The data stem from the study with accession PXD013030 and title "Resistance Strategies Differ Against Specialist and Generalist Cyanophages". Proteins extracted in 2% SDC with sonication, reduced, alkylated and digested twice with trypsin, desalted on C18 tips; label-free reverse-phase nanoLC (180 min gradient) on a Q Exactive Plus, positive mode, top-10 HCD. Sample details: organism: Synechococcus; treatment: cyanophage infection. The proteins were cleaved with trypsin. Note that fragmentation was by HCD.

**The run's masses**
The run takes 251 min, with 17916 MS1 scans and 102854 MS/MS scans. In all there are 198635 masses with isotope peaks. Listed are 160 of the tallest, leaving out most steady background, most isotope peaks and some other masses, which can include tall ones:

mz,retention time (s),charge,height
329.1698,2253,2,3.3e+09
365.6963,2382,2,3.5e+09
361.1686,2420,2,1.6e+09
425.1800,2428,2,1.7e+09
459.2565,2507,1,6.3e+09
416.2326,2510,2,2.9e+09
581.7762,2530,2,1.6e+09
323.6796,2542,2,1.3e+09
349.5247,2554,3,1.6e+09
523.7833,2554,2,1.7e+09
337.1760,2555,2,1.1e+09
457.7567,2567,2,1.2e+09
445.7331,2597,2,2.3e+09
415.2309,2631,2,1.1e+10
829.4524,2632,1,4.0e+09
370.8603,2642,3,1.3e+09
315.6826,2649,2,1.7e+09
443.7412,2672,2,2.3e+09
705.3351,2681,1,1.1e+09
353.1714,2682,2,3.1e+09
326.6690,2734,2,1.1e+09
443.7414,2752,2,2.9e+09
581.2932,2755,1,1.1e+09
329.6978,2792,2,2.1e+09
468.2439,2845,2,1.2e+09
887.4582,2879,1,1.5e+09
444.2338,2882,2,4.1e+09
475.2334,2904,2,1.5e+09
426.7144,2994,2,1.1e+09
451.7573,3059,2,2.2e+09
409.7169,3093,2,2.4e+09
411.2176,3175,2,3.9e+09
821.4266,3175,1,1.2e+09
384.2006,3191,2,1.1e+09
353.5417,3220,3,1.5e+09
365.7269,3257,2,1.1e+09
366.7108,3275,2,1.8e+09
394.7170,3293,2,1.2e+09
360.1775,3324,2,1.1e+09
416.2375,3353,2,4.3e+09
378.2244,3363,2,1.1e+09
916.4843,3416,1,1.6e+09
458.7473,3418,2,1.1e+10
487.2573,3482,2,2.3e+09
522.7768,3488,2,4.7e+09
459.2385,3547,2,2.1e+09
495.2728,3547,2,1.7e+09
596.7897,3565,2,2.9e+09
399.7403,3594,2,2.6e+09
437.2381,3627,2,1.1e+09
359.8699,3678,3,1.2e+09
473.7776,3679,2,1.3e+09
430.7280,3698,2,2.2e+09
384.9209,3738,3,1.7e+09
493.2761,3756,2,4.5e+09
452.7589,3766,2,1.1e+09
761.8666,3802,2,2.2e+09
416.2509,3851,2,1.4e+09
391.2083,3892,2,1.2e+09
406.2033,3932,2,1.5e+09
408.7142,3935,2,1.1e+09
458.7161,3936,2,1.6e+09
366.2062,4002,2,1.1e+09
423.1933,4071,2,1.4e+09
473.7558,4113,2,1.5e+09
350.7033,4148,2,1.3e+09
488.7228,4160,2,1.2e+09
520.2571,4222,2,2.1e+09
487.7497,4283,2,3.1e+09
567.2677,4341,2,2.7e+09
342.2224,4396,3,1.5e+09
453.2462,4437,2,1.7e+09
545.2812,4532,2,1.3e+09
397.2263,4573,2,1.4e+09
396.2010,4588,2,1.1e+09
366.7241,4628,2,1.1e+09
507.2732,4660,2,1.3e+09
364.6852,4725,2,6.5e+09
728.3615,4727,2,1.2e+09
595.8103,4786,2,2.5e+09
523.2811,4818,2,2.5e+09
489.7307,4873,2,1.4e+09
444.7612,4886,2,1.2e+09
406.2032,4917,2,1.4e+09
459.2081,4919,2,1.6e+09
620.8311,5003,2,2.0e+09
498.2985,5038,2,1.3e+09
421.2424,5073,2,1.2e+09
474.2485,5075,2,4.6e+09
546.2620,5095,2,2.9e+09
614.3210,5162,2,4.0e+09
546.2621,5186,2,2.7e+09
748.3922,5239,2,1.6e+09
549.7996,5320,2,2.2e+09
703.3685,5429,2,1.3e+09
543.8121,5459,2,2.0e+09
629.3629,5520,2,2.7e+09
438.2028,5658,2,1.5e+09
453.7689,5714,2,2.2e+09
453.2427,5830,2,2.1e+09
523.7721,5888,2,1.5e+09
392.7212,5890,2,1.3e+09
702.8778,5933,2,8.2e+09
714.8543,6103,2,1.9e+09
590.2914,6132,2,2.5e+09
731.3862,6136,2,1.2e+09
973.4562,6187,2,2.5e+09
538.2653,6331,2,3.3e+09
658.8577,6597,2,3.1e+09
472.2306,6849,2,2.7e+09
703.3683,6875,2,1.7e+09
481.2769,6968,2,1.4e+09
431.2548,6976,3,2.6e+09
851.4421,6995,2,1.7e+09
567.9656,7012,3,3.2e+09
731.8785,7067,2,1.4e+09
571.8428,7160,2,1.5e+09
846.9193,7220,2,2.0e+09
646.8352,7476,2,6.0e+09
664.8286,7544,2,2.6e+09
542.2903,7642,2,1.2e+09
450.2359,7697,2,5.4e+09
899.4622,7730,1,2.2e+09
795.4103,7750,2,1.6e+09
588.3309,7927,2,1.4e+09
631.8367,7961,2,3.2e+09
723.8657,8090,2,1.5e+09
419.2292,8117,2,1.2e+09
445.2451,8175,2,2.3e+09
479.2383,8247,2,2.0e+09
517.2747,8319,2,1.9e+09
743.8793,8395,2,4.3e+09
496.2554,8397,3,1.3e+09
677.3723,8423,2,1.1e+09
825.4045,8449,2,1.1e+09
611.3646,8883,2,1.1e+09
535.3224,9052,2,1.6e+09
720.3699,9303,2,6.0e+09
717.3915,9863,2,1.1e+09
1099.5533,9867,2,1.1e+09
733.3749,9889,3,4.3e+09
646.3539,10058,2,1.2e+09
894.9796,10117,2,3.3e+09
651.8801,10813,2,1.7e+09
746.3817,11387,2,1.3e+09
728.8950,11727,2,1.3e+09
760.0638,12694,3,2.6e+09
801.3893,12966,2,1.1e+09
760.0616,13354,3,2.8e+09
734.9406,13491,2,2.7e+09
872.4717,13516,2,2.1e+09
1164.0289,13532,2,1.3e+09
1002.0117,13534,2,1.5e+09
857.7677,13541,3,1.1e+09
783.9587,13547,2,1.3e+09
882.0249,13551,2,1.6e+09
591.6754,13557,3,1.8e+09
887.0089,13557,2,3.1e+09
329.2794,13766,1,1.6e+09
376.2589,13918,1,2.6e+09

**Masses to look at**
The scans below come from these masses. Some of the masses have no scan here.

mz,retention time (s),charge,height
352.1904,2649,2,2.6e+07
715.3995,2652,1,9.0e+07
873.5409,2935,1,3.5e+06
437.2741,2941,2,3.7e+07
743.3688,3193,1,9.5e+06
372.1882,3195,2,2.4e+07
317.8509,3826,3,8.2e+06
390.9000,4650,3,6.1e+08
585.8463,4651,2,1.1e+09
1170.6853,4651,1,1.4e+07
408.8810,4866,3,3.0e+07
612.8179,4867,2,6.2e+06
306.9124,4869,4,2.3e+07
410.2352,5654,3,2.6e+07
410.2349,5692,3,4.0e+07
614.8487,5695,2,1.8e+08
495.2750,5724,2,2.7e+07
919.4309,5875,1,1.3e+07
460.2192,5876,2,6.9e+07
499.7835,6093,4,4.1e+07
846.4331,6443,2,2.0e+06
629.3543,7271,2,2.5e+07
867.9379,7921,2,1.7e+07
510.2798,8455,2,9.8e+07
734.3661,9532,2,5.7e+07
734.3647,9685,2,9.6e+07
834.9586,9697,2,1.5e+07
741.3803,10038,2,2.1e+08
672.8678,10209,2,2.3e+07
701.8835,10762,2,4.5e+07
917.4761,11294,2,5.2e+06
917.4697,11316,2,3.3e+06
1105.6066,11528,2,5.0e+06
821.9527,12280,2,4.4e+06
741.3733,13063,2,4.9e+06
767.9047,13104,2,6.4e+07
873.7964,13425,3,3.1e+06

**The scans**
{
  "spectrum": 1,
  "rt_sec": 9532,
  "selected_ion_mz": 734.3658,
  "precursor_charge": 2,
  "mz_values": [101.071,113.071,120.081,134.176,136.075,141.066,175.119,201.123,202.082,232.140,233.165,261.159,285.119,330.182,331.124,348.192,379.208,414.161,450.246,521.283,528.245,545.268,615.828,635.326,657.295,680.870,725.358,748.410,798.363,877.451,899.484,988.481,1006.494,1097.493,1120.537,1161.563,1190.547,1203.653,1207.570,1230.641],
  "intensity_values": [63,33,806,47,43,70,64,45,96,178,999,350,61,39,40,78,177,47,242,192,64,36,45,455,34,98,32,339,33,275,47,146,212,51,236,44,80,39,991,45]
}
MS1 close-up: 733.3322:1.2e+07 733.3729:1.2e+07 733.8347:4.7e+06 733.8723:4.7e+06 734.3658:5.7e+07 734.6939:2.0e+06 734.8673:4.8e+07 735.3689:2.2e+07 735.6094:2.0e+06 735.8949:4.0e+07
Best hit: FLSNT(fo)ELNAAFGR
Estimated confidence: very likely, 90%
Marked peaks:
- y1 +R, 175.119
- y2 +G, 232.140
- y3 +F, 379.208
- y4 +A, 450.246
- y5 +A, 521.283
- y6 +N, 635.326
- y7 +L, 748.410
- y8 +E, 877.451
- y9 +T(fo), 1006.494
- y10 +N, 1120.537
- y11 +S, 1207.570
- b2 +FL, 261.159
- b3 +S, 348.192
- y9-H2O, 988.481
- y11-NH3, 1190.547
- b3-H2O, 330.182
- a2, 233.165
- prec-H2O++, 725.358
- LS internal, 201.123
- SN internal, 202.082
- SNT(fo) internal, 331.124
- immonium F, 120.081

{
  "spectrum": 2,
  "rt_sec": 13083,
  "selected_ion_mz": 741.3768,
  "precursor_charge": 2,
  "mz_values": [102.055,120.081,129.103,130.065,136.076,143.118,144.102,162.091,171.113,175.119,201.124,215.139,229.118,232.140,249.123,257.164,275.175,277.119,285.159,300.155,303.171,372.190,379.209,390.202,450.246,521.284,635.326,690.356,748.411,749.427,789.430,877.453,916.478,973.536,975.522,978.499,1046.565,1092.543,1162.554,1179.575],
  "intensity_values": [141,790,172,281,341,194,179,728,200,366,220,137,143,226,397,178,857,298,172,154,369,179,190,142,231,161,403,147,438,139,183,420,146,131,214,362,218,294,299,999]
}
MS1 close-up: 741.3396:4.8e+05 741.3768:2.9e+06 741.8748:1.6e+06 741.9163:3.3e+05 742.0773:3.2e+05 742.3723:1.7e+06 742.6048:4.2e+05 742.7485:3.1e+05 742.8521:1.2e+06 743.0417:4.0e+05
Relative to scan 1, this peptide measures about 14.02 Da heavier. Shared peaks include that scan's y1, y2, y3, y4, y5, y6, y7 and y8.
Best hit: (ac)-FLSNTELNAAFGR
Estimated confidence: likely, 75%
Close rivals: anything else - long shot, 25%
Marked peaks:
- y1 +R, 175.119
- y2 +G, 232.140
- y3 +F, 379.209
- y4 +A, 450.246
- y5 +A, 521.284
- y6 +N, 635.326
- y7 +L, 748.411
- y8 +E, 877.453
- y9 +T, 978.499
- y10 +N, 1092.543
- y11 +S, 1179.575
- b2 +(ac)-FL, 303.171
- b3 +S, 390.202
- y11-NH3, 1162.554
- b2-H2O, 285.159
- b3-H2O, 372.190
- a1, 162.091
- a2, 275.175
- LS internal, 201.124
- immonium E, 102.055
- immonium F, 120.081

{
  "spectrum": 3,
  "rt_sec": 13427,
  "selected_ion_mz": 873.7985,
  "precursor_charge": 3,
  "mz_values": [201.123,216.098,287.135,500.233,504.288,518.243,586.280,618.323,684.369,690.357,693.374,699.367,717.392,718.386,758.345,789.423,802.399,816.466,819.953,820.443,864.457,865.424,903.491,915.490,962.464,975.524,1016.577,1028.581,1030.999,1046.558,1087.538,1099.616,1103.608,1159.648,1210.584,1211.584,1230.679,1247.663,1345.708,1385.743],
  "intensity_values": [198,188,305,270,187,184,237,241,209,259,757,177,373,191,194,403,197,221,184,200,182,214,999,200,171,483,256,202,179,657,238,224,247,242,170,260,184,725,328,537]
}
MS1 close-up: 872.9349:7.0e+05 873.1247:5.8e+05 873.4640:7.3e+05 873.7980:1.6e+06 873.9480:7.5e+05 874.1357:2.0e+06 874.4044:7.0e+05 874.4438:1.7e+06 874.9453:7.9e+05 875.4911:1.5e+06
Best hit: STDTIIFSASPIPGNTISVVNTIDR isolated at M+1
Estimated confidence: very likely, 90%
Marked peaks:
- y5, 618.323
- y6 +V, 717.392
- y7 +V, 816.466
- y8 +S, 903.491
- y9 +I, 1016.577
- y13, 1385.743
- y13++, 693.374
- b5, 518.243
- b8 +IFS, 865.424
- y10-H2O, 1099.616
- y13-H2O++, 684.369
- b5-H2O, 500.233
- IS internal, 201.123
- NT internal, 216.098

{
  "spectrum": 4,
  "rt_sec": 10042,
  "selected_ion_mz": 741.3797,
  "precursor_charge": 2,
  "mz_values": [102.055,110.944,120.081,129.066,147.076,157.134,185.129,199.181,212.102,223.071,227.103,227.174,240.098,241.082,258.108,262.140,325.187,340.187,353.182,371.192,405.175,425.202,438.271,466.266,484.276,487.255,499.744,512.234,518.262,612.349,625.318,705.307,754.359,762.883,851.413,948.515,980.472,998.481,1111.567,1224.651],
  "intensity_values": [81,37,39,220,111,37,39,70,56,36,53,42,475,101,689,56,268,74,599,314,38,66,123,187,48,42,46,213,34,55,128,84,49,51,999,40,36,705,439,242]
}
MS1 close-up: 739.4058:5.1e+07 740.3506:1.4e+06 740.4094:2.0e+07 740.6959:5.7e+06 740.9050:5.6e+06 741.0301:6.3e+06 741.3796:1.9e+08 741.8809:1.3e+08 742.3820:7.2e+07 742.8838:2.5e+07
Best hit: no peptide assigned

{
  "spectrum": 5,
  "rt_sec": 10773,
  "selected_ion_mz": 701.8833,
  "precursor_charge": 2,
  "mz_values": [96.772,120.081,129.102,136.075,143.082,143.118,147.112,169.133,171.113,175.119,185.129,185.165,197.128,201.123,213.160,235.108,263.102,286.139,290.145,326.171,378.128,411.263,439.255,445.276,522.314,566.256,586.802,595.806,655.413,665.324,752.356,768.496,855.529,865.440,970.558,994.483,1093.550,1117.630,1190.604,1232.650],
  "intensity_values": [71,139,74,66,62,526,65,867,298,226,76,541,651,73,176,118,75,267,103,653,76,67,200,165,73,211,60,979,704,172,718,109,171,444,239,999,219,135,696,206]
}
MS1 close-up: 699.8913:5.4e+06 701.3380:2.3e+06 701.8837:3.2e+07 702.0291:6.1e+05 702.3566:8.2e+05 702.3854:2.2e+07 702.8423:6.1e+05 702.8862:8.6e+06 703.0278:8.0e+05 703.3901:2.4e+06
Best hit: VIPVEISVFEDR
Estimated confidence: near certain, 99%
Marked peaks:
- y1 +R, 175.119
- y2 +D, 290.145
- y4 +FE, 566.256
- y5 +V, 665.324
- y6 +S, 752.356
- y7 +I, 865.440
- y8 +E, 994.483
- y9 +V, 1093.550
- y10 +P, 1190.604
- y10++, 595.806
- b2 +VI, 213.160
- y10-H2O++, 586.802
- a2, 185.165
- PV-CO internal, 169.133
- PV internal, 197.128
- IS internal, 201.123
- PVE internal, 326.171
- IPVE internal, 439.255
- immonium F, 120.081

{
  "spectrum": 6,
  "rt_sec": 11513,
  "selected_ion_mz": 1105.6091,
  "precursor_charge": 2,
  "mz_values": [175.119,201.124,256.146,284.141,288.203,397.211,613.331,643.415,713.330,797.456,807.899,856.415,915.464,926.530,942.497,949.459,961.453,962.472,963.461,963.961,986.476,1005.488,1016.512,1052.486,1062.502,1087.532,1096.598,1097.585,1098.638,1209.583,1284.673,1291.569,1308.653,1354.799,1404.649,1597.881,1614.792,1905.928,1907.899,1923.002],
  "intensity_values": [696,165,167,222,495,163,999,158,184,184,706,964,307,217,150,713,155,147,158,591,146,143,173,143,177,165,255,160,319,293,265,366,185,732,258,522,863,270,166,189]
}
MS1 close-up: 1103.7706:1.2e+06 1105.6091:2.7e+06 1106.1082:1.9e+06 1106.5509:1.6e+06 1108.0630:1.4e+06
Best hit: VRIEDAGDTTLLPGELIELR
Estimated confidence: likely, 80%
Close rivals: anything else - long shot, 20%
Marked peaks:
- y1 +R, 175.119
- y2 +L, 288.203
- y5 +LIE, 643.415
- y8 +PGE, 926.530
- y12, 1354.799
- y15 +AGD, 1597.881
- b5, 613.331
- b8 +AGD, 856.415
- b12, 1284.673
- b18, 1923.002
- prec-H2O++, 1096.598
- LPGE internal, 397.211

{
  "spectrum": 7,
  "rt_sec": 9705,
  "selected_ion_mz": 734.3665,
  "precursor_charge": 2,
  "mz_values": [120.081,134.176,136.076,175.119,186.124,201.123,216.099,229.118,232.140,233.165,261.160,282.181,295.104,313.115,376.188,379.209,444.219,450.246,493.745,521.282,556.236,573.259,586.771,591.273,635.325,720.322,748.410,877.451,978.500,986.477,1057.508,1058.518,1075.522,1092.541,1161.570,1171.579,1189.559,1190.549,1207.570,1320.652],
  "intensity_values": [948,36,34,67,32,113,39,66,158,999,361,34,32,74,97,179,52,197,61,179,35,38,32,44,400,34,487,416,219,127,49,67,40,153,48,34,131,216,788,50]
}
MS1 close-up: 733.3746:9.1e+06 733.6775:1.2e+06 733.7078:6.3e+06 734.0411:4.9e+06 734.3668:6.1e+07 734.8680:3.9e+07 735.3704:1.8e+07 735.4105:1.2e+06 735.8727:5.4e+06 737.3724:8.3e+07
The same precursor as scan 1, but 3 min later. A modification may sit on another residue here, which would move the fragments between the two sites. Recurring here: that scan's y2, y3, y4, y5, y6, y7, y8 and y11.
Best hit: FLS(fo)NTELNAAFGR
Estimated confidence: very likely, 90%
Marked peaks:
- y1 +R, 175.119
- y2 +G, 232.140
- y3 +F, 379.209
- y4 +A, 450.246
- y5 +A, 521.282
- y6 +N, 635.325
- y7 +L, 748.410
- y8 +E, 877.451
- y9 +T, 978.500
- y10 +N, 1092.541
- y11 +S(fo), 1207.570
- y12 +L, 1320.652
- b2 +FL, 261.160
- b3 +S(fo), 376.188
- b5 +NT, 591.273
- b6 +E, 720.322
- y10-NH3, 1075.522
- y11-H2O, 1189.559
- y11-NH3, 1190.549
- a2, 233.165
- LS(fo)-CO internal, 201.123
- NT internal, 216.099
- LS(fo) internal, 229.118
- immonium F, 120.081

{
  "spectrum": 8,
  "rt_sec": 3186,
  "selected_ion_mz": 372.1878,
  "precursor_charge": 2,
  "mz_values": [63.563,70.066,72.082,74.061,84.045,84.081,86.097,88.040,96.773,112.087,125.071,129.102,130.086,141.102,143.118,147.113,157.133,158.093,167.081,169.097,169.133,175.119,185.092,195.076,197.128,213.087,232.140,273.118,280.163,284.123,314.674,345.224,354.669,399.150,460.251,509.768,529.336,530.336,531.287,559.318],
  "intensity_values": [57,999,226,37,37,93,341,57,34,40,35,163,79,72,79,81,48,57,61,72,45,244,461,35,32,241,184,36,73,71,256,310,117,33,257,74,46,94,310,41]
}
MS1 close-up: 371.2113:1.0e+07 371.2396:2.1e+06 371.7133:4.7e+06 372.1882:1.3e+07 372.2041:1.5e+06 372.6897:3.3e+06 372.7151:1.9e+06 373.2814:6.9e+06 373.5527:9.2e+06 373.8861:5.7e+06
Best hit: DPADIGR
Estimated confidence: near certain, 99%
Marked peaks:
- y1 +R, 175.119
- y2 +G, 232.140
- y3 +I, 345.224
- y4 +D, 460.251
- y5 +A, 531.287
- y6++ +P, 314.674
- b2 +DP, 213.087
- b3 +A, 284.123
- b4 +D, 399.150
- y1-NH3, 158.093
- b2-H2O, 195.076
- a1, 88.040
- a2, 185.092
- PA-CO internal, 141.102
- PA internal, 169.097
- immonium P, 70.066
- immonium L/I, 86.097
- immonium R-NH3, 112.087

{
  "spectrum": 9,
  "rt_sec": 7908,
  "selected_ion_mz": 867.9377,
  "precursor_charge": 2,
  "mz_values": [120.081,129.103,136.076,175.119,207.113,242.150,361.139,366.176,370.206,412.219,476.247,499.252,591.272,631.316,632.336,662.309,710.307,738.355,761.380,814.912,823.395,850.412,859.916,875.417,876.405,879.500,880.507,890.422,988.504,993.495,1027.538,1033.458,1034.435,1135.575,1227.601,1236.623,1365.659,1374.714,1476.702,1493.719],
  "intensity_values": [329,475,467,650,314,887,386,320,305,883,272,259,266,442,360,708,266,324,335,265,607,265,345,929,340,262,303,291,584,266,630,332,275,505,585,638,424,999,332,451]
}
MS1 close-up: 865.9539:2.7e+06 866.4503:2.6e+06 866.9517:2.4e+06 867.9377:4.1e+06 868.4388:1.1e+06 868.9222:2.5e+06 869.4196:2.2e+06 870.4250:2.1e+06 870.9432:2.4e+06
Best hit: IQQETFLNVADNSGAK
Estimated confidence: near certain, 99%
Marked peaks:
- y5, 476.247
- y6 +D, 591.272
- y7 +A, 662.309
- y8 +V, 761.380
- y9 +N, 875.417
- y10 +L, 988.504
- y11 +F, 1135.575
- y12 +T, 1236.623
- y13 +E, 1365.659
- y14 +Q, 1493.719
- b2 +IQ, 242.150
- b3 +Q, 370.206
- b4 +E, 499.252
- y1-H2O, 129.103
- y14-NH3, 1476.702
- y14-H2O++, 738.355
- immonium F, 120.081

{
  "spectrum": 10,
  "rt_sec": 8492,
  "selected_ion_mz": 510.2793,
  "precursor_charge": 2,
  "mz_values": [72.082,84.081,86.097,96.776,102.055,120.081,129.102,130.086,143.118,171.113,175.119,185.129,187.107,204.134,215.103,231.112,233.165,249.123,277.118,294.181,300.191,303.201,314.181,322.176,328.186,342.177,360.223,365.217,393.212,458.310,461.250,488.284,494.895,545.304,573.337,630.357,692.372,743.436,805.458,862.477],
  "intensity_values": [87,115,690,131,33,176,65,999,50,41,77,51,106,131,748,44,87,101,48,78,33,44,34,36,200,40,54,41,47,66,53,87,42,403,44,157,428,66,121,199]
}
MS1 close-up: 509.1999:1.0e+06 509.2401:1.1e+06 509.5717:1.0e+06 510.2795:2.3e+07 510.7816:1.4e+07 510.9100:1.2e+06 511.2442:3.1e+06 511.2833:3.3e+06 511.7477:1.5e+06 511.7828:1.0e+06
Best hit: EFLGDAVLR
Estimated confidence: very likely, 85%
Close rivals: anything else - long shot, 15%
Marked peaks:
- y1 +R, 175.119
- y4 +AVL, 458.310
- y5 +D, 573.337
- y6 +G, 630.357
- y7 +L, 743.436
- b2 +EF, 277.118
- a1, 102.055
- a2, 249.123
- immonium V, 72.082
- immonium L/I, 86.097
- immonium F, 120.081

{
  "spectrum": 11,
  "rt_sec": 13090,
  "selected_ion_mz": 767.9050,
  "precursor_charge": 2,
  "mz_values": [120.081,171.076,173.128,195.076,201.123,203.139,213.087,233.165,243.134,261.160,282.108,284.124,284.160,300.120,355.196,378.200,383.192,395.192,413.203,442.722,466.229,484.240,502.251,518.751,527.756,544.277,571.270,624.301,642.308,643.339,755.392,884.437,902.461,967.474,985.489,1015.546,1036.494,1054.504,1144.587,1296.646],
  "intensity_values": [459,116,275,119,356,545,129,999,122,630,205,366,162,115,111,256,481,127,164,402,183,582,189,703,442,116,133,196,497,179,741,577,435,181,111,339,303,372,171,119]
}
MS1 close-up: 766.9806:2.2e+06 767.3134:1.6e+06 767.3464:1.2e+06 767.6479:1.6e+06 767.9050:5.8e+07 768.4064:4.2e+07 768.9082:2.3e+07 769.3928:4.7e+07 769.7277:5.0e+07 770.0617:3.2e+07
Best hit: FLPGEVTSAIETSLA
Estimated confidence: near certain, 99%
Marked peaks:
- y2 +LA, 203.139
- b2 +FL, 261.160
- b5 +PGE, 544.277
- b6 +V, 643.339
- b9 +TSA, 902.461
- b10 +I, 1015.546
- b11 +E, 1144.587
- y5-H2O, 502.251
- a2, 233.165
- PGE internal, 284.124
- PGEV internal, 383.192
- PGEVT internal, 484.240
- PGEVTS internal, 571.270
- immonium F, 120.081

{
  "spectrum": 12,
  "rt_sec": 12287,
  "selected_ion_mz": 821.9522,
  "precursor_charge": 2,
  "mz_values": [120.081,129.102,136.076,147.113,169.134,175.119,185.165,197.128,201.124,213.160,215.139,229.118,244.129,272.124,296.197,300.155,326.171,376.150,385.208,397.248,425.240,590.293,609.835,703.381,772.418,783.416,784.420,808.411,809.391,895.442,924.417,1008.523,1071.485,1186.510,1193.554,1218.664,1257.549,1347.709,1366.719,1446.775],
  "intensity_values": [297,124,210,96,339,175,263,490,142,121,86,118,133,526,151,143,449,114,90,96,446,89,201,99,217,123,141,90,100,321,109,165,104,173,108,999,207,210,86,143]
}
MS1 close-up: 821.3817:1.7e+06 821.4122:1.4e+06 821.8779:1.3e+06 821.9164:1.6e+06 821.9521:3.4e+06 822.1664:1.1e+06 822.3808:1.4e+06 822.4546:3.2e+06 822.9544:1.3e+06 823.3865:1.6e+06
Best hit: VPVEPLLSTQWFAR
Estimated confidence: near certain, 99%
Marked peaks:
- y1 +R, 175.119
- y6, 808.411
- y7 +S, 895.442
- y8 +L, 1008.523
- y10 +PL, 1218.664
- y10++, 609.835
- y11 +E, 1347.709
- y12 +V, 1446.775
- y13++ +P, 772.418
- b2 +VP, 197.128
- b3 +V, 296.197
- b4 +E, 425.240
- a2, 169.134
- a4, 397.248
- LS internal, 201.124
- VE internal, 229.118
- PVE internal, 326.171
- immonium F, 120.081

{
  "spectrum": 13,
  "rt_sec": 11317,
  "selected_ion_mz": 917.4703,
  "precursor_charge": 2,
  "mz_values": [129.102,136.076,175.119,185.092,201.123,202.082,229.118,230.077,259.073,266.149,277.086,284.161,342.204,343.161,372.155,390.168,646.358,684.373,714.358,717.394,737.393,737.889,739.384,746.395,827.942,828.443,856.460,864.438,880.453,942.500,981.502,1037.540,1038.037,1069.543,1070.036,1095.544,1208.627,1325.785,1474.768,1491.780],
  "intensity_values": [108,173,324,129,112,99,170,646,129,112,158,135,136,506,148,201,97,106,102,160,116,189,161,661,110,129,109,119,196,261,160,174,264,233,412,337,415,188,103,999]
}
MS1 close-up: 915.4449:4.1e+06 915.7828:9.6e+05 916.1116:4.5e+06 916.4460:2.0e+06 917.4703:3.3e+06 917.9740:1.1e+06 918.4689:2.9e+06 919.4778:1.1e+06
Best hit: NDIPSVLNTYAAETGLR
Estimated confidence: near certain, 99%
Marked peaks:
- y1 +R, 175.119
- y6, 646.358
- y7 +A, 717.394
- y8 +Y, 880.453
- y9 +T, 981.502
- y10 +N, 1095.544
- y11 +L, 1208.627
- y14 +PSV, 1491.780
- y14++, 746.395
- b2 +ND, 230.077
- b3 +I, 343.161
- y14-H2O++, 737.393
- a2, 202.082
- PS internal, 185.092
- DI-CO internal, 201.123
- DI internal, 229.118
- PSV-H2O internal, 266.149
- PSV internal, 284.161
- immonium Y, 136.076
- y14-H2O++ 13C, 737.889

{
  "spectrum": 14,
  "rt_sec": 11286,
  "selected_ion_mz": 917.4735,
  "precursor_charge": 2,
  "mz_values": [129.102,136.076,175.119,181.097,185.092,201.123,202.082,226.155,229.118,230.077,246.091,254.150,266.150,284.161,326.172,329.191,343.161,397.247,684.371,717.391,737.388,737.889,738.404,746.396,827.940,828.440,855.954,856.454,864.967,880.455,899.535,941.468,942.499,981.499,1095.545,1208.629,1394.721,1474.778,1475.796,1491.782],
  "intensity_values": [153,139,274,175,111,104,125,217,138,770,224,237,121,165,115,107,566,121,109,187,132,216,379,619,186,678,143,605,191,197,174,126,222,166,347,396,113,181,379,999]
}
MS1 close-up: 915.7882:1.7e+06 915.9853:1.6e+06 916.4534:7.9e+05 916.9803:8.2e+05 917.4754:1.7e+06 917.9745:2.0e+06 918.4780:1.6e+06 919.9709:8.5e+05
The same precursor as scan 13. Shared peaks include scan 13's y1, y7, y8, y9, y10, y11, y14 and y14++.
Best hit: NDIPSVLNTYAAETGLR
Estimated confidence: near certain, 99%
Marked peaks:
- y1 +R, 175.119
- y7, 717.391
- y8 +Y, 880.455
- y9 +T, 981.499
- y10 +N, 1095.545
- y11 +L, 1208.629
- y13 +SV, 1394.721
- y14 +P, 1491.782
- y14++, 746.396
- b2 +ND, 230.077
- b3 +I, 343.161
- y14-H2O++, 737.388
- a2, 202.082
- PS internal, 185.092
- DI-CO internal, 201.123
- DI internal, 229.118
- PSV-H2O internal, 266.150
- PSV internal, 284.161
- DIP internal, 326.172
- IPSV internal, 397.247
- immonium Y, 136.076
- y14-H2O++ 13C, 737.889

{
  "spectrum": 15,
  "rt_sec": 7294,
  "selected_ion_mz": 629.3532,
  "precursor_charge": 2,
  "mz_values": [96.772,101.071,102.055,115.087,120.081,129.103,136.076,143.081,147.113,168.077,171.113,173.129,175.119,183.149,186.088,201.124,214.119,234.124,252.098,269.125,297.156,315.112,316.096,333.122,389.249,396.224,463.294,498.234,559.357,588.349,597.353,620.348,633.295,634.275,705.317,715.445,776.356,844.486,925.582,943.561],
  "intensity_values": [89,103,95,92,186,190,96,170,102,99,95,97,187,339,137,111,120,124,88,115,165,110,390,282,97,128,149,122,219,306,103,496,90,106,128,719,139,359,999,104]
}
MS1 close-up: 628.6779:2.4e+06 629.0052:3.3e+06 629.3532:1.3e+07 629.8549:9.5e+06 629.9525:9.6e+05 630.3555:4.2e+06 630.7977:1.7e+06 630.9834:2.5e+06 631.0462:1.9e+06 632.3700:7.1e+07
Best hit: QGM(ox)PIGVAVTLR
Estimated confidence: near certain, 99%
Marked peaks:
- y1 +R, 175.119
- y3 +TL, 389.249
- y5 +AV, 559.357
- y7 +GV, 715.445
- y9 +PI, 925.582
- y9++, 463.294
- b2 +QG, 186.088
- b3 +M(ox), 333.122
- b2-H2O, 168.077
- b3-CH4SO, 269.125
- b3-H2O, 315.112
- b3-NH3, 316.096
- a1, 101.071
- prec-CH4SO++, 597.353
- prec-H2O++, 620.348
- IG internal, 171.113
- VT-CO internal, 173.129
- VT internal, 201.124

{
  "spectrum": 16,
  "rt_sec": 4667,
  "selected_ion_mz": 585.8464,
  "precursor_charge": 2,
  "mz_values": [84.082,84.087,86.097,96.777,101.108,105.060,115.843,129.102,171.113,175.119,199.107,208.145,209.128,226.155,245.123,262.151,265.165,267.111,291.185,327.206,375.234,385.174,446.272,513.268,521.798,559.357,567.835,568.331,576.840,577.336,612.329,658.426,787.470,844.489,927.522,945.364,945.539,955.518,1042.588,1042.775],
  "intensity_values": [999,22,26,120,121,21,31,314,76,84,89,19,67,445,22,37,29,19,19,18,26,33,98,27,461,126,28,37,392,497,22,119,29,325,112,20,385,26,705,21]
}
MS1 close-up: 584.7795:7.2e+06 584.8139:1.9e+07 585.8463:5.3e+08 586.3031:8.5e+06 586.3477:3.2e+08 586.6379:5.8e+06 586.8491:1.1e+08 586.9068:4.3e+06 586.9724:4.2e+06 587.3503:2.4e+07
Best hit: KPTGEVLAISR
Estimated confidence: near certain, 99%
Marked peaks:
- y1 +R, 175.119
- y2 +S, 262.151
- y3 +I, 375.234
- y4 +A, 446.272
- y5 +L, 559.357
- y6 +V, 658.426
- y7 +E, 787.470
- y8 +G, 844.489
- y9 +T, 945.539
- y10 +P, 1042.588
- y10++, 521.798
- b2 +KP, 226.155
- b3 +T, 327.206
- b5 +GE, 513.268
- b6 +V, 612.329
- y2-NH3, 245.123
- y9-H2O, 927.522
- b2-H2O, 208.145
- b2-NH3, 209.128
- a1, 101.108
- prec-H2O++, 576.840
- prec-NH3++, 577.336
- PT-CO internal, 171.113
- PT internal, 199.107
- PTGE internal, 385.174
- immonium K-NH3, 84.082
- immonium L/I, 86.097

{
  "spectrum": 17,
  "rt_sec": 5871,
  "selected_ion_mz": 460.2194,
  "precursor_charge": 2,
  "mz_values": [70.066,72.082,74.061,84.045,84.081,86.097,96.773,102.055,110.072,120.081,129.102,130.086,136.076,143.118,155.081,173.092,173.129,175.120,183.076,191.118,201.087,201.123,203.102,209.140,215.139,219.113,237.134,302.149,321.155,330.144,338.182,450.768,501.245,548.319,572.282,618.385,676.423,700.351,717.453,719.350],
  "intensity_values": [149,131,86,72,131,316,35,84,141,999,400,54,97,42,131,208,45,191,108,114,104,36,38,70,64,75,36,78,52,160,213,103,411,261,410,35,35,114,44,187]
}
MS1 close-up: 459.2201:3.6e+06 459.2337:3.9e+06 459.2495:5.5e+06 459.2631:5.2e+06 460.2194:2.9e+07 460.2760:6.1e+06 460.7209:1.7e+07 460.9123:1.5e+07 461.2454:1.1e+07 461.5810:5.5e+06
Best hit: EAFAYYR
Estimated confidence: near certain, 99%
Marked peaks:
- y1 +R, 175.120
- y2 +Y, 338.182
- y3 +Y, 501.245
- y4 +A, 572.282
- y5 +F, 719.350
- b2 +EA, 201.087
- y2-NH3, 321.155
- b2-H2O, 183.076
- b3-H2O, 330.144
- a1, 102.055
- a2, 173.092
- AF-CO internal, 191.118
- AF internal, 219.113
- immonium E-H2O, 84.045
- immonium F, 120.081
- immonium Y, 136.076

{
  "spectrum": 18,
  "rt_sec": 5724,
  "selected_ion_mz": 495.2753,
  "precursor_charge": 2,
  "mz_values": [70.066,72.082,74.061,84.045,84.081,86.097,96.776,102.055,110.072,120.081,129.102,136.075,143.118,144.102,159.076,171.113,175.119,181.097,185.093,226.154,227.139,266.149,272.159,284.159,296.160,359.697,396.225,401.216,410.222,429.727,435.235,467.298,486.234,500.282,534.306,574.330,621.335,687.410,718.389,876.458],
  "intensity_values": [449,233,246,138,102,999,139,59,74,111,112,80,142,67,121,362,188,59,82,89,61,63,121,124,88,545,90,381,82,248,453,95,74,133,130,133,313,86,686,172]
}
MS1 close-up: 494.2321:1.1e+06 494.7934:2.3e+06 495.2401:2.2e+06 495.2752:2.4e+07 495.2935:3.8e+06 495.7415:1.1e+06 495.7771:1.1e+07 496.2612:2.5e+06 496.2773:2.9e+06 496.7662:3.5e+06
Best hit: IGTPSVPYR
Estimated confidence: near certain, 99%
Marked peaks:
- y1 +R, 175.119
- y3 +PY, 435.235
- y4 +V, 534.306
- y5 +S, 621.335
- y6 +P, 718.389
- y6++, 359.697
- y7++ +T, 410.222
- y8 +G, 876.458
- b2 +IG, 171.113
- b3 +T, 272.159
- y7-H2O++, 401.216
- y8-H2O++, 429.727
- a2, 143.118
- GT internal, 159.076
- PS internal, 185.093
- PSV-H2O internal, 266.149
- PSV internal, 284.159
- immonium P, 70.066
- immonium V, 72.082
- immonium T, 74.061
- immonium L/I, 86.097
- immonium Y, 136.075

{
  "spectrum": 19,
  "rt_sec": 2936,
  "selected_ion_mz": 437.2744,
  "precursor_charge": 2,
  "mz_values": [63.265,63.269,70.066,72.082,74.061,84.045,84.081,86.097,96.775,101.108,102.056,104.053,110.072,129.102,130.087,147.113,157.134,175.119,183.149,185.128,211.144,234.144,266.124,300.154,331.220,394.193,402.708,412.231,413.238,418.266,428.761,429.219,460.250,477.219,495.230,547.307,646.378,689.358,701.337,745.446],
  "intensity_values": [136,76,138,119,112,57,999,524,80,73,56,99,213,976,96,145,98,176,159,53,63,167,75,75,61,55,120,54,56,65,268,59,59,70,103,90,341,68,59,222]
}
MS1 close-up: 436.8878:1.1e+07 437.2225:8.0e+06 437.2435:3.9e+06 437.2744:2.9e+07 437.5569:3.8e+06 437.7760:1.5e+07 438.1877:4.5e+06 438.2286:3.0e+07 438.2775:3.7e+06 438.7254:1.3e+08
Best hit: KVVEALSK
Estimated confidence: near certain, 99%
Marked peaks:
- y1 +K, 147.113
- y2 +S, 234.144
- y4 +AL, 418.266
- y5 +E, 547.307
- y6 +V, 646.378
- y7 +V, 745.446
- y1-H2O, 129.102
- y1-NH3, 130.087
- b2-NH3, 211.144
- a1, 101.108
- prec-NH3++, 428.761
- VEA internal, 300.154
- VEAL internal, 413.238
- immonium V, 72.082
- immonium E-H2O, 84.045
- immonium K-NH3, 84.081
- immonium L/I, 86.097
- immonium E, 102.056

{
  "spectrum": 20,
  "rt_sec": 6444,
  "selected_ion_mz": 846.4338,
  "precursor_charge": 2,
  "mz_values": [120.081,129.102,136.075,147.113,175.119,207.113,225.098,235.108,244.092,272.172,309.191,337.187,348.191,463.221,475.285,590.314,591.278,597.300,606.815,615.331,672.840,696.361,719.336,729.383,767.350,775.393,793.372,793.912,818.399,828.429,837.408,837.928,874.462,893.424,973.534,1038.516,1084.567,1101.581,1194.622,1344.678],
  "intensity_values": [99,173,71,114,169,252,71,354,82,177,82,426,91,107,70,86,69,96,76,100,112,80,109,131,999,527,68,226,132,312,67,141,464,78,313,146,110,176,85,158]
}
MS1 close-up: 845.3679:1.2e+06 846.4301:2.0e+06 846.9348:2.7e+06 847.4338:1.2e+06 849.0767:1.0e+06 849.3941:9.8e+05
Best hit: none found

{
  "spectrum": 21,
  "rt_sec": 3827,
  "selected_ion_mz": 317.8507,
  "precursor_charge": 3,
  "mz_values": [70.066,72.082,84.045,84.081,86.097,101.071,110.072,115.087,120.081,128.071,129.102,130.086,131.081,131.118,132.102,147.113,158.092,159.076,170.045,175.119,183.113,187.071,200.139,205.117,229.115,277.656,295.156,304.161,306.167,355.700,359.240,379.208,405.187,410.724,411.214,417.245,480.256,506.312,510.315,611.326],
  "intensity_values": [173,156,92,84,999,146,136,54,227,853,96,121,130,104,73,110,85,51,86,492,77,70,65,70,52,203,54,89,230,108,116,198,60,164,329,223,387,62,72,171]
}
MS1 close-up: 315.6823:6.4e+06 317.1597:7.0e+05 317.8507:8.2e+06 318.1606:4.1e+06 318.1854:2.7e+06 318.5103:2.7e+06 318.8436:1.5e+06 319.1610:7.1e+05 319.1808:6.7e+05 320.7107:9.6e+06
Best hit: LQVGHIER
Estimated confidence: near certain, 99%
Marked peaks:
- y1 +R, 175.119
- y2 +E, 304.161
- y3 +I, 417.245
- y4++ +H, 277.656
- y5 +G, 611.326
- y5++, 306.167
- y6++ +V, 355.700
- y1-NH3, 158.092
- y7-H2O++, 410.724
- y7-NH3++, 411.214
- immonium V, 72.082
- immonium E-H2O, 84.045
- immonium L/I, 86.097
- immonium Q, 101.071
- immonium H, 110.072

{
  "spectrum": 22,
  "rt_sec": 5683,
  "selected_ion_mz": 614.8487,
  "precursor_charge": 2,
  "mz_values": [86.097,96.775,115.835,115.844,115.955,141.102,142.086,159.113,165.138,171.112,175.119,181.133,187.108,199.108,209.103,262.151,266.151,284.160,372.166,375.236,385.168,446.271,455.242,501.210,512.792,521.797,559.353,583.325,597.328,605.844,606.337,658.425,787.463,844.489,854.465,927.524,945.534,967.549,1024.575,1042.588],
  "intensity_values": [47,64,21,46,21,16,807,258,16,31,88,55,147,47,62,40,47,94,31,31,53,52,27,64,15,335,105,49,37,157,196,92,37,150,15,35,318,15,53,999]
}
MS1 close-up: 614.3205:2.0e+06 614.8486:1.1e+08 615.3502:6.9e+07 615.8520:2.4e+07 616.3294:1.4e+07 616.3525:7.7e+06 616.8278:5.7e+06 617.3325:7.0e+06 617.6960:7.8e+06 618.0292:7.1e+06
Against scan 16, this peptide measures about 58.00 Da heavier. The peaks in common include scan 16's y4, y5, y6, y7, y8, y9, y10 and y10++. Shifted by that mass: scan 16's b2 to 284.160.
Best hit: K(cm)PTGEVLAISR
Estimated confidence: likely, 75%
Close rivals: anything else - long shot, 25%
Marked peaks:
- y1 +R, 175.119
- y2 +S, 262.151
- y3 +I, 375.236
- y4 +A, 446.271
- y5 +L, 559.353
- y6 +V, 658.425
- y7 +E, 787.463
- y8 +G, 844.489
- y9 +T, 945.534
- y10 +P, 1042.588
- y10++, 521.797
- b2 +K(cm)P, 284.160
- b8, 854.465
- b9 +I, 967.549
- y9-H2O, 927.524
- y10-H2O, 1024.575
- y10-H2O++, 512.792
- b2-H2O, 266.151
- a1, 159.113
- prec-H2O++, 605.844
- prec-NH3++, 606.337
- PT-CO internal, 171.112
- PT internal, 199.108
- PTGE internal, 385.168
- PTGEVL internal, 597.328
- immonium L/I, 86.097

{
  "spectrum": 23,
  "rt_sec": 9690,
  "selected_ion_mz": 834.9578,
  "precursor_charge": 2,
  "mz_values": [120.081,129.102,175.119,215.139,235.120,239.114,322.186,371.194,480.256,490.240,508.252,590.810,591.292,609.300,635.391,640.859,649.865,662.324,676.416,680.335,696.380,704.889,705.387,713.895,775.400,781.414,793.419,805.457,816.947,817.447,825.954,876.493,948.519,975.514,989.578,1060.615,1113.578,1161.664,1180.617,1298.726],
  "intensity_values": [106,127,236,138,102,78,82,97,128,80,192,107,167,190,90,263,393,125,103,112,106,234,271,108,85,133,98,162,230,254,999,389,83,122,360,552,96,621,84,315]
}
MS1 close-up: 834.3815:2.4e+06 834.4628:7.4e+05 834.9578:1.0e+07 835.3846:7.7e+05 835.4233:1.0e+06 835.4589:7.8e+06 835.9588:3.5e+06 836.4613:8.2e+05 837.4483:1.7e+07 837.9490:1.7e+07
Best hit: EIQHTALAEKLLM(ox)R
Estimated confidence: near certain, 99%
Marked peaks:
- y1 +R, 175.119
- y5, 676.416
- y6 +E, 805.457
- y7 +A, 876.493
- y8 +L, 989.578
- y9 +A, 1060.615
- y10 +T, 1161.664
- y11 +H, 1298.726
- y11++, 649.865
- y12++ +Q, 713.895
- b3 +EIQ, 371.194
- b4 +H, 508.252
- b5 +T, 609.300
- b6 +A, 680.335
- b7 +L, 793.419
- y11-H2O++, 640.859
- y12-H2O++, 704.889
- y12-NH3++, 705.387
- b4-H2O, 490.240
- b5-H2O, 591.292
- b6-H2O, 662.324
- b7-H2O, 775.400
- a2, 215.139
- a4, 480.256
- prec-H2O++, 825.954
- HT internal, 239.114

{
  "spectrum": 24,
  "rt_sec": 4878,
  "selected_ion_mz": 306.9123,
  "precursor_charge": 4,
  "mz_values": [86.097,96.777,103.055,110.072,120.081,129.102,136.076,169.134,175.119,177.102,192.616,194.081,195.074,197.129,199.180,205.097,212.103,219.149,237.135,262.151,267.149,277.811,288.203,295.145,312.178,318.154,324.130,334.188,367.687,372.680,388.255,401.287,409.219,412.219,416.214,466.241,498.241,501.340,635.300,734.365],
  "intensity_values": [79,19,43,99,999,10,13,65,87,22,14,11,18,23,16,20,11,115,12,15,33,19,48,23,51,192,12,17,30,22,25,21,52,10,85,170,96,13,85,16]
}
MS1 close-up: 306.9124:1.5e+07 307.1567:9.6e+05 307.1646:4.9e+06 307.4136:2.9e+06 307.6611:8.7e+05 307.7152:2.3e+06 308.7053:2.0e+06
Best hit: FFVPVHGEHR
Estimated confidence: near certain, 99%
Marked peaks:
- y1 +R, 175.119
- y2 +H, 312.178
- y4 +GE, 498.241
- y5 +H, 635.300
- y5++, 318.154
- y6 +V, 734.365
- y6++, 367.687
- y7++ +P, 416.214
- y7+++, 277.811
- b2 +FF, 295.145
- a2, 267.149
- VP-CO internal, 169.134
- VP internal, 197.129
- VH internal, 237.135
- HGE internal, 324.130
- PVH internal, 334.188
- immonium H, 110.072
- immonium F, 120.081

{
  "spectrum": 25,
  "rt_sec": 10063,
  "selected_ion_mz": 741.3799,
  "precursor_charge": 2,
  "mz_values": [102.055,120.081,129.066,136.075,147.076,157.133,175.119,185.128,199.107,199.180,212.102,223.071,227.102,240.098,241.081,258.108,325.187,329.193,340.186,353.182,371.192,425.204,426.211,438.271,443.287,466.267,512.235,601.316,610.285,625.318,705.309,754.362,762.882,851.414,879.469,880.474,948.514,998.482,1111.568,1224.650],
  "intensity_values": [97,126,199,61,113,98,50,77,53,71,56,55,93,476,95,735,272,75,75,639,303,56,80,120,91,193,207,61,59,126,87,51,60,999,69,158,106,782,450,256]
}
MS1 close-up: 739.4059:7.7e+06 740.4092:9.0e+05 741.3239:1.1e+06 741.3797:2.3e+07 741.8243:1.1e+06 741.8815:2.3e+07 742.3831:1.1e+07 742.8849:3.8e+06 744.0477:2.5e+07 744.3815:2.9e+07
Best hit: no confident match

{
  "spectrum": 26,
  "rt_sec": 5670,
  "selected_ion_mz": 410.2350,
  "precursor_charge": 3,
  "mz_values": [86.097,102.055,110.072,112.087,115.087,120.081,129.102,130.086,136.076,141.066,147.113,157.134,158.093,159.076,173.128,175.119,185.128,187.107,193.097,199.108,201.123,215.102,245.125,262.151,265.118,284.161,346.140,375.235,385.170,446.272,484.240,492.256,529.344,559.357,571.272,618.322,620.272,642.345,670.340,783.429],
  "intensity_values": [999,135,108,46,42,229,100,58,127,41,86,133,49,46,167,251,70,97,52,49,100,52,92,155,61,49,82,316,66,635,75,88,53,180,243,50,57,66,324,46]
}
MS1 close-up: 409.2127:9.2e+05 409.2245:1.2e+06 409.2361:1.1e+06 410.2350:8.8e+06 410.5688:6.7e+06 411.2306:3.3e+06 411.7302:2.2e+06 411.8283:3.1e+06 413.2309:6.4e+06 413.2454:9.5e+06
Relative to scan 16, this peptide measures about 58.00 Da heavier. The peaks in common include scan 16's y1, y2, y3, y4 and y5. Moved by the same mass: that scan's b2 to 284.161, b5 to 571.272, b6 to 670.340.
Best hit: K(cm)PTGEVLAISR
Estimated confidence: likely, 75%
Close rivals: anything else - long shot, 25%
Marked peaks:
- y1 +R, 175.119
- y2 +S, 262.151
- y3 +I, 375.235
- y4 +A, 446.272
- y5 +L, 559.357
- b2 +K(cm)P, 284.161
- b5 +TGE, 571.272
- b6 +V, 670.340
- b7 +L, 783.429
- y1-NH3, 158.093
- y2-NH3, 245.125
- a6, 642.345
- TG-H2O internal, 141.066
- LA-CO internal, 157.134
- TG internal, 159.076
- IS-CO internal, 173.128
- LA internal, 185.128
- PT internal, 199.108
- IS internal, 201.123
- PTGE internal, 385.170
- PTGEV internal, 484.240
- immonium L/I, 86.097
- immonium E, 102.055
- immonium R-NH3, 112.087

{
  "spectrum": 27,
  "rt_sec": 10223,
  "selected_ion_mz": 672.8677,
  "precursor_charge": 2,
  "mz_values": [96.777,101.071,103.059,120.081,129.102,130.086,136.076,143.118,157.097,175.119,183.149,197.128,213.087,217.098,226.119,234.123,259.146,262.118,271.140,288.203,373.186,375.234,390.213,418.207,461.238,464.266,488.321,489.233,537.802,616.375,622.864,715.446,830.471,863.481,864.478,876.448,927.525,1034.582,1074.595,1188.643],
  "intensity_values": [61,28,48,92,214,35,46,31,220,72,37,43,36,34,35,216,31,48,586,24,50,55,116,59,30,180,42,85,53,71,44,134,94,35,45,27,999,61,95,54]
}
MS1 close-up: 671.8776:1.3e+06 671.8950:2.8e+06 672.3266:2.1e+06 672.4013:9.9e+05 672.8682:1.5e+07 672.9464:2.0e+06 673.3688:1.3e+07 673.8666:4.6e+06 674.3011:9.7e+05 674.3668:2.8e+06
Best hit: GVNFPDVQLSIR
Estimated confidence: near certain, 99%
Marked peaks:
- y1 +R, 175.119
- y2 +I, 288.203
- y3 +S, 375.234
- y4 +L, 488.321
- y5 +Q, 616.375
- y6 +V, 715.446
- y7 +D, 830.471
- y8 +P, 927.525
- y8++, 464.266
- y9 +F, 1074.595
- y9++, 537.802
- y10 +N, 1188.643
- b2 +GV, 157.097
- b3 +N, 271.140
- b4 +F, 418.207
- a2, 129.102
- a4, 390.213
- PD internal, 213.087
- NF-CO internal, 234.123
- NF internal, 262.118
- immonium Q, 101.071
- immonium F, 120.081

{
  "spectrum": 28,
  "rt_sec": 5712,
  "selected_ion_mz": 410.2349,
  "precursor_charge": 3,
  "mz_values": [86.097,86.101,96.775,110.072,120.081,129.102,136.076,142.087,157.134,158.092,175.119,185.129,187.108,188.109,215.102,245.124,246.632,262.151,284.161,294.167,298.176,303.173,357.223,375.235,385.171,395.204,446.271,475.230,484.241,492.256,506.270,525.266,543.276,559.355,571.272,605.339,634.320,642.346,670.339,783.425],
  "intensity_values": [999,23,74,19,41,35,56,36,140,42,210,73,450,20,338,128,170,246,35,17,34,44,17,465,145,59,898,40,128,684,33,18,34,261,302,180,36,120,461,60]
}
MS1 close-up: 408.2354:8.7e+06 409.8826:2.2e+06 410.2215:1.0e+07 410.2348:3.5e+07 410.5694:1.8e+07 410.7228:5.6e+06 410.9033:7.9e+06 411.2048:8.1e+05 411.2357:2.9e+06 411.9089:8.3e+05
Relative to scan 16, the neutral mass is about 58.00 Da heavier. Recurring here: that scan's y1, y2, y3, y4 and y5. Moved by the same mass: scan 16's b2 to 284.161, b5 to 571.272, b6 to 670.339.
Best hit: K(cm)PTGEVLAISR
Estimated confidence: likely, 75%
Close rivals: anything else - long shot, 25%
Marked peaks:
- y1 +R, 175.119
- y2 +S, 262.151
- y3 +I, 375.235
- y4 +A, 446.271
- y5 +L, 559.355
- b2 +K(cm)P, 284.161
- b5 +TGE, 571.272
- b6 +V, 670.339
- b7 +L, 783.425
- y1-NH3, 158.092
- y2-NH3, 245.124
- y3-H2O, 357.223
- a5, 543.276
- a6, 642.346
- LA-CO internal, 157.134
- LA internal, 185.129
- PTGE internal, 385.171
- PTGEV internal, 484.241
- immonium L/I, 86.097

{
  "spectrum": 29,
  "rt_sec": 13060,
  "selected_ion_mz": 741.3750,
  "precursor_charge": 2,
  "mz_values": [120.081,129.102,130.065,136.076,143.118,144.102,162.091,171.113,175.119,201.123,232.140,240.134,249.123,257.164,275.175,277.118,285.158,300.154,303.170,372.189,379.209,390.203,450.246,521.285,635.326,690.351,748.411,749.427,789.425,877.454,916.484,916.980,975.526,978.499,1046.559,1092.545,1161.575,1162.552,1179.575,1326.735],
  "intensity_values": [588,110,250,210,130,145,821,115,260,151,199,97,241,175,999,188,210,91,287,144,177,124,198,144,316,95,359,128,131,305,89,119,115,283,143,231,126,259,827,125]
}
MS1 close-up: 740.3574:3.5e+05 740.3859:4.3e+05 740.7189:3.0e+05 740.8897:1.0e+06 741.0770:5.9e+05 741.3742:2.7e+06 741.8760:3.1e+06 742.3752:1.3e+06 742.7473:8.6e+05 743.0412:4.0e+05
Relative to scan 7, the neutral mass is about 14.02 Da heavier. Shared peaks include scan 7's y3, y4, y5, y6, y7, y8, y9 and y10. Shifted by that mass: that scan's b3 to 390.203.
Best hit: (ac)-FLSNTELNAAFGR
Estimated confidence: likely, 75%
Close rivals: anything else - long shot, 25%
Marked peaks:
- y1 +R, 175.119
- y2 +G, 232.140
- y3 +F, 379.209
- y4 +A, 450.246
- y5 +A, 521.285
- y6 +N, 635.326
- y7 +L, 748.411
- y8 +E, 877.454
- y9 +T, 978.499
- y10 +N, 1092.545
- y11 +S, 1179.575
- b2 +(ac)-FL, 303.170
- b3 +S, 390.203
- y11-H2O, 1161.575
- y11-NH3, 1162.552
- b2-H2O, 285.158
- b3-H2O, 372.189
- a1, 162.091
- a2, 275.175
- LS internal, 201.123
- immonium F, 120.081

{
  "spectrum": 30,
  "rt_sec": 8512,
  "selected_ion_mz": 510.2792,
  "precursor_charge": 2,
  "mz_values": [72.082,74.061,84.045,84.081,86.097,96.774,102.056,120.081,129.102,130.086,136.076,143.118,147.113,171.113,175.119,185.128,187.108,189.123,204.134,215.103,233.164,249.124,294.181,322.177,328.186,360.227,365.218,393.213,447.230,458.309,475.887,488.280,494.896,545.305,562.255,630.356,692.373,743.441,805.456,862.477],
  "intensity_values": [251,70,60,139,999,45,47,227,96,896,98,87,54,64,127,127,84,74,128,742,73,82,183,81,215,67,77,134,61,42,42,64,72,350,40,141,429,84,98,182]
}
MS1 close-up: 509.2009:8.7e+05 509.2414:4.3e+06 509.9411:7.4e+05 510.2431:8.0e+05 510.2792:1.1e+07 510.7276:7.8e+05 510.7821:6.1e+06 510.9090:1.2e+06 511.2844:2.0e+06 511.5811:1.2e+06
Same precursor as scan 10 and at about the same time. The peaks in common include that scan's y1, y4, y6 and y7.
Best hit: EFLGDAVLR
Estimated confidence: likely, 80%
Close rivals: anything else - long shot, 20%
Marked peaks:
- y1 +R, 175.119
- y4 +AVL, 458.309
- y6 +GD, 630.356
- y7 +L, 743.441
- b5, 562.255
- a1, 102.056
- a2, 249.124
- immonium V, 72.082
- immonium E-H2O, 84.045
- immonium L/I, 86.097
- immonium F, 120.081

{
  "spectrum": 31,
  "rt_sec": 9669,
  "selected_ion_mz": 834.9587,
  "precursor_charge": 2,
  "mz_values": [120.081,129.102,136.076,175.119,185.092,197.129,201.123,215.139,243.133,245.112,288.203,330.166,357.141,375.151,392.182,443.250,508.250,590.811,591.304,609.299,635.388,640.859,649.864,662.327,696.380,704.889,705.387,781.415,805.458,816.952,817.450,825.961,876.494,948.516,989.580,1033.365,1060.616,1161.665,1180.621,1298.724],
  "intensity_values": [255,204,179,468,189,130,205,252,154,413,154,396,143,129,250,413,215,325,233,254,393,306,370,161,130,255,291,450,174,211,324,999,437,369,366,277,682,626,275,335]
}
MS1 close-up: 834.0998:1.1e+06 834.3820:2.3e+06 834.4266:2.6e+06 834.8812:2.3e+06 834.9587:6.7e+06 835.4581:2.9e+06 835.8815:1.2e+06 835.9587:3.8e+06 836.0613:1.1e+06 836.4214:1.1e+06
The same precursor as scan 23 and at about the same time. The peaks in common include scan 23's y1, y6, y7, y8, y9, y10, y11 and y11++.
Best hit: EIQHTALAEKLLM(ox)R
Estimated confidence: near certain, 99%
Marked peaks:
- y1 +R, 175.119
- y6, 805.458
- y7 +A, 876.494
- y8 +L, 989.580
- y9 +A, 1060.616
- y10 +T, 1161.665
- y11 +H, 1298.724
- y11++, 649.864
- b2 +EI, 243.133
- b4 +QH, 508.250
- b5 +T, 609.299
- y11-H2O++, 640.859
- y12-H2O++, 704.889
- y12-NH3++, 705.387
- b6-H2O, 662.327
- a2, 215.139

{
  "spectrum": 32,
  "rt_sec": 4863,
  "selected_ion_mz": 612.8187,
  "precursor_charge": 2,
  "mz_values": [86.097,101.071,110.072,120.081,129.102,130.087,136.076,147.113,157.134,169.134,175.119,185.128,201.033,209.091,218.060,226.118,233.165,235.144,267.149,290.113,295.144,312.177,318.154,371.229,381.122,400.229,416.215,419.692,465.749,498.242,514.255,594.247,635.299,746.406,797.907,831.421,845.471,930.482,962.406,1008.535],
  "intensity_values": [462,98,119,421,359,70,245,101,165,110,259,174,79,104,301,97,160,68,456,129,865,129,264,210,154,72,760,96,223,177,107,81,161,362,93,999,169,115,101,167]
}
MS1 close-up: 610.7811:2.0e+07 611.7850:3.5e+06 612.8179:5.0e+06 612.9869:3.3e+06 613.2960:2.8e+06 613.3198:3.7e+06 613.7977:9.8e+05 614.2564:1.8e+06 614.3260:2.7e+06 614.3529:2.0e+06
The same neutral mass as scan 24, in a different charge state and at about the same time. Recurring here: scan 24's b2, y1, y2, y4, y5, y5++ and y7++.
Best hit: FFVPVHGEHR
Estimated confidence: near certain, 99%
Marked peaks:
- y1 +R, 175.119
- y2 +H, 312.177
- y4 +GE, 498.242
- y5 +H, 635.299
- y5++, 318.154
- y7 +PV, 831.421
- y7++, 416.215
- y8 +V, 930.482
- y8++, 465.749
- b2 +FF, 295.144
- a2, 267.149
- immonium H, 110.072
- immonium F, 120.081
Likely co-fragmented peptide: GC(cam)YVGQETLAK [z=2] - y1 147.113, b2 218.060, b3 381.122, y7 746.406, y8 845.471, y9 1008.535

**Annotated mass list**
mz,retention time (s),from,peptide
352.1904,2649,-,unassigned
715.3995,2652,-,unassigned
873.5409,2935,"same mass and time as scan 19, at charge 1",KVVEALSK
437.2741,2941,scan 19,KVVEALSK
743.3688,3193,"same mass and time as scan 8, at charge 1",DPADIGR
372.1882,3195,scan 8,DPADIGR
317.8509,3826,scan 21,LQVGHIER
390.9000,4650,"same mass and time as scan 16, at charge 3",KPTGEVLAISR
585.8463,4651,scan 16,KPTGEVLAISR
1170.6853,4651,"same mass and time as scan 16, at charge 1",KPTGEVLAISR
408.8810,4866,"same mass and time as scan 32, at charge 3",FFVPVHGEHR
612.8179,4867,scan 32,FFVPVHGEHR
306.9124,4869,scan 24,FFVPVHGEHR
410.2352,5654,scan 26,K(cm)PTGEVLAISR (uncertain)
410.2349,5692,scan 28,K(cm)PTGEVLAISR (uncertain)
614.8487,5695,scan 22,K(cm)PTGEVLAISR (uncertain)
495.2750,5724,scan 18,IGTPSVPYR
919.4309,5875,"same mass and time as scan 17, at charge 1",EAFAYYR
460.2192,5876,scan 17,EAFAYYR
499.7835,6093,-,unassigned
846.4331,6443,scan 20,unassigned
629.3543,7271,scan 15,QGM(ox)PIGVAVTLR
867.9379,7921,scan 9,IQQETFLNVADNSGAK
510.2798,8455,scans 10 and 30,EFLGDAVLR
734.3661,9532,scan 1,FLSNT(fo)ELNAAFGR
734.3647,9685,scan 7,FLS(fo)NTELNAAFGR
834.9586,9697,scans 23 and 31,EIQHTALAEKLLM(ox)R
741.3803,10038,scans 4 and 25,unassigned
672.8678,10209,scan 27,GVNFPDVQLSIR
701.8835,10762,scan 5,VIPVEISVFEDR
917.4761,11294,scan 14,NDIPSVLNTYAAETGLR
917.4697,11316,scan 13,NDIPSVLNTYAAETGLR
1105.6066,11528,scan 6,VRIEDAGDTTLLPGELIELR (uncertain)
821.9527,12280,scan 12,VPVEPLLSTQWFAR
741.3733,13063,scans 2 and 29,(ac)-FLSNTELNAAFGR (uncertain)
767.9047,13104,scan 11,FLPGEVTSAIETSLA
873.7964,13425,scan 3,STDTIIFSASPIPGNTISVVNTIDR isolated at M+1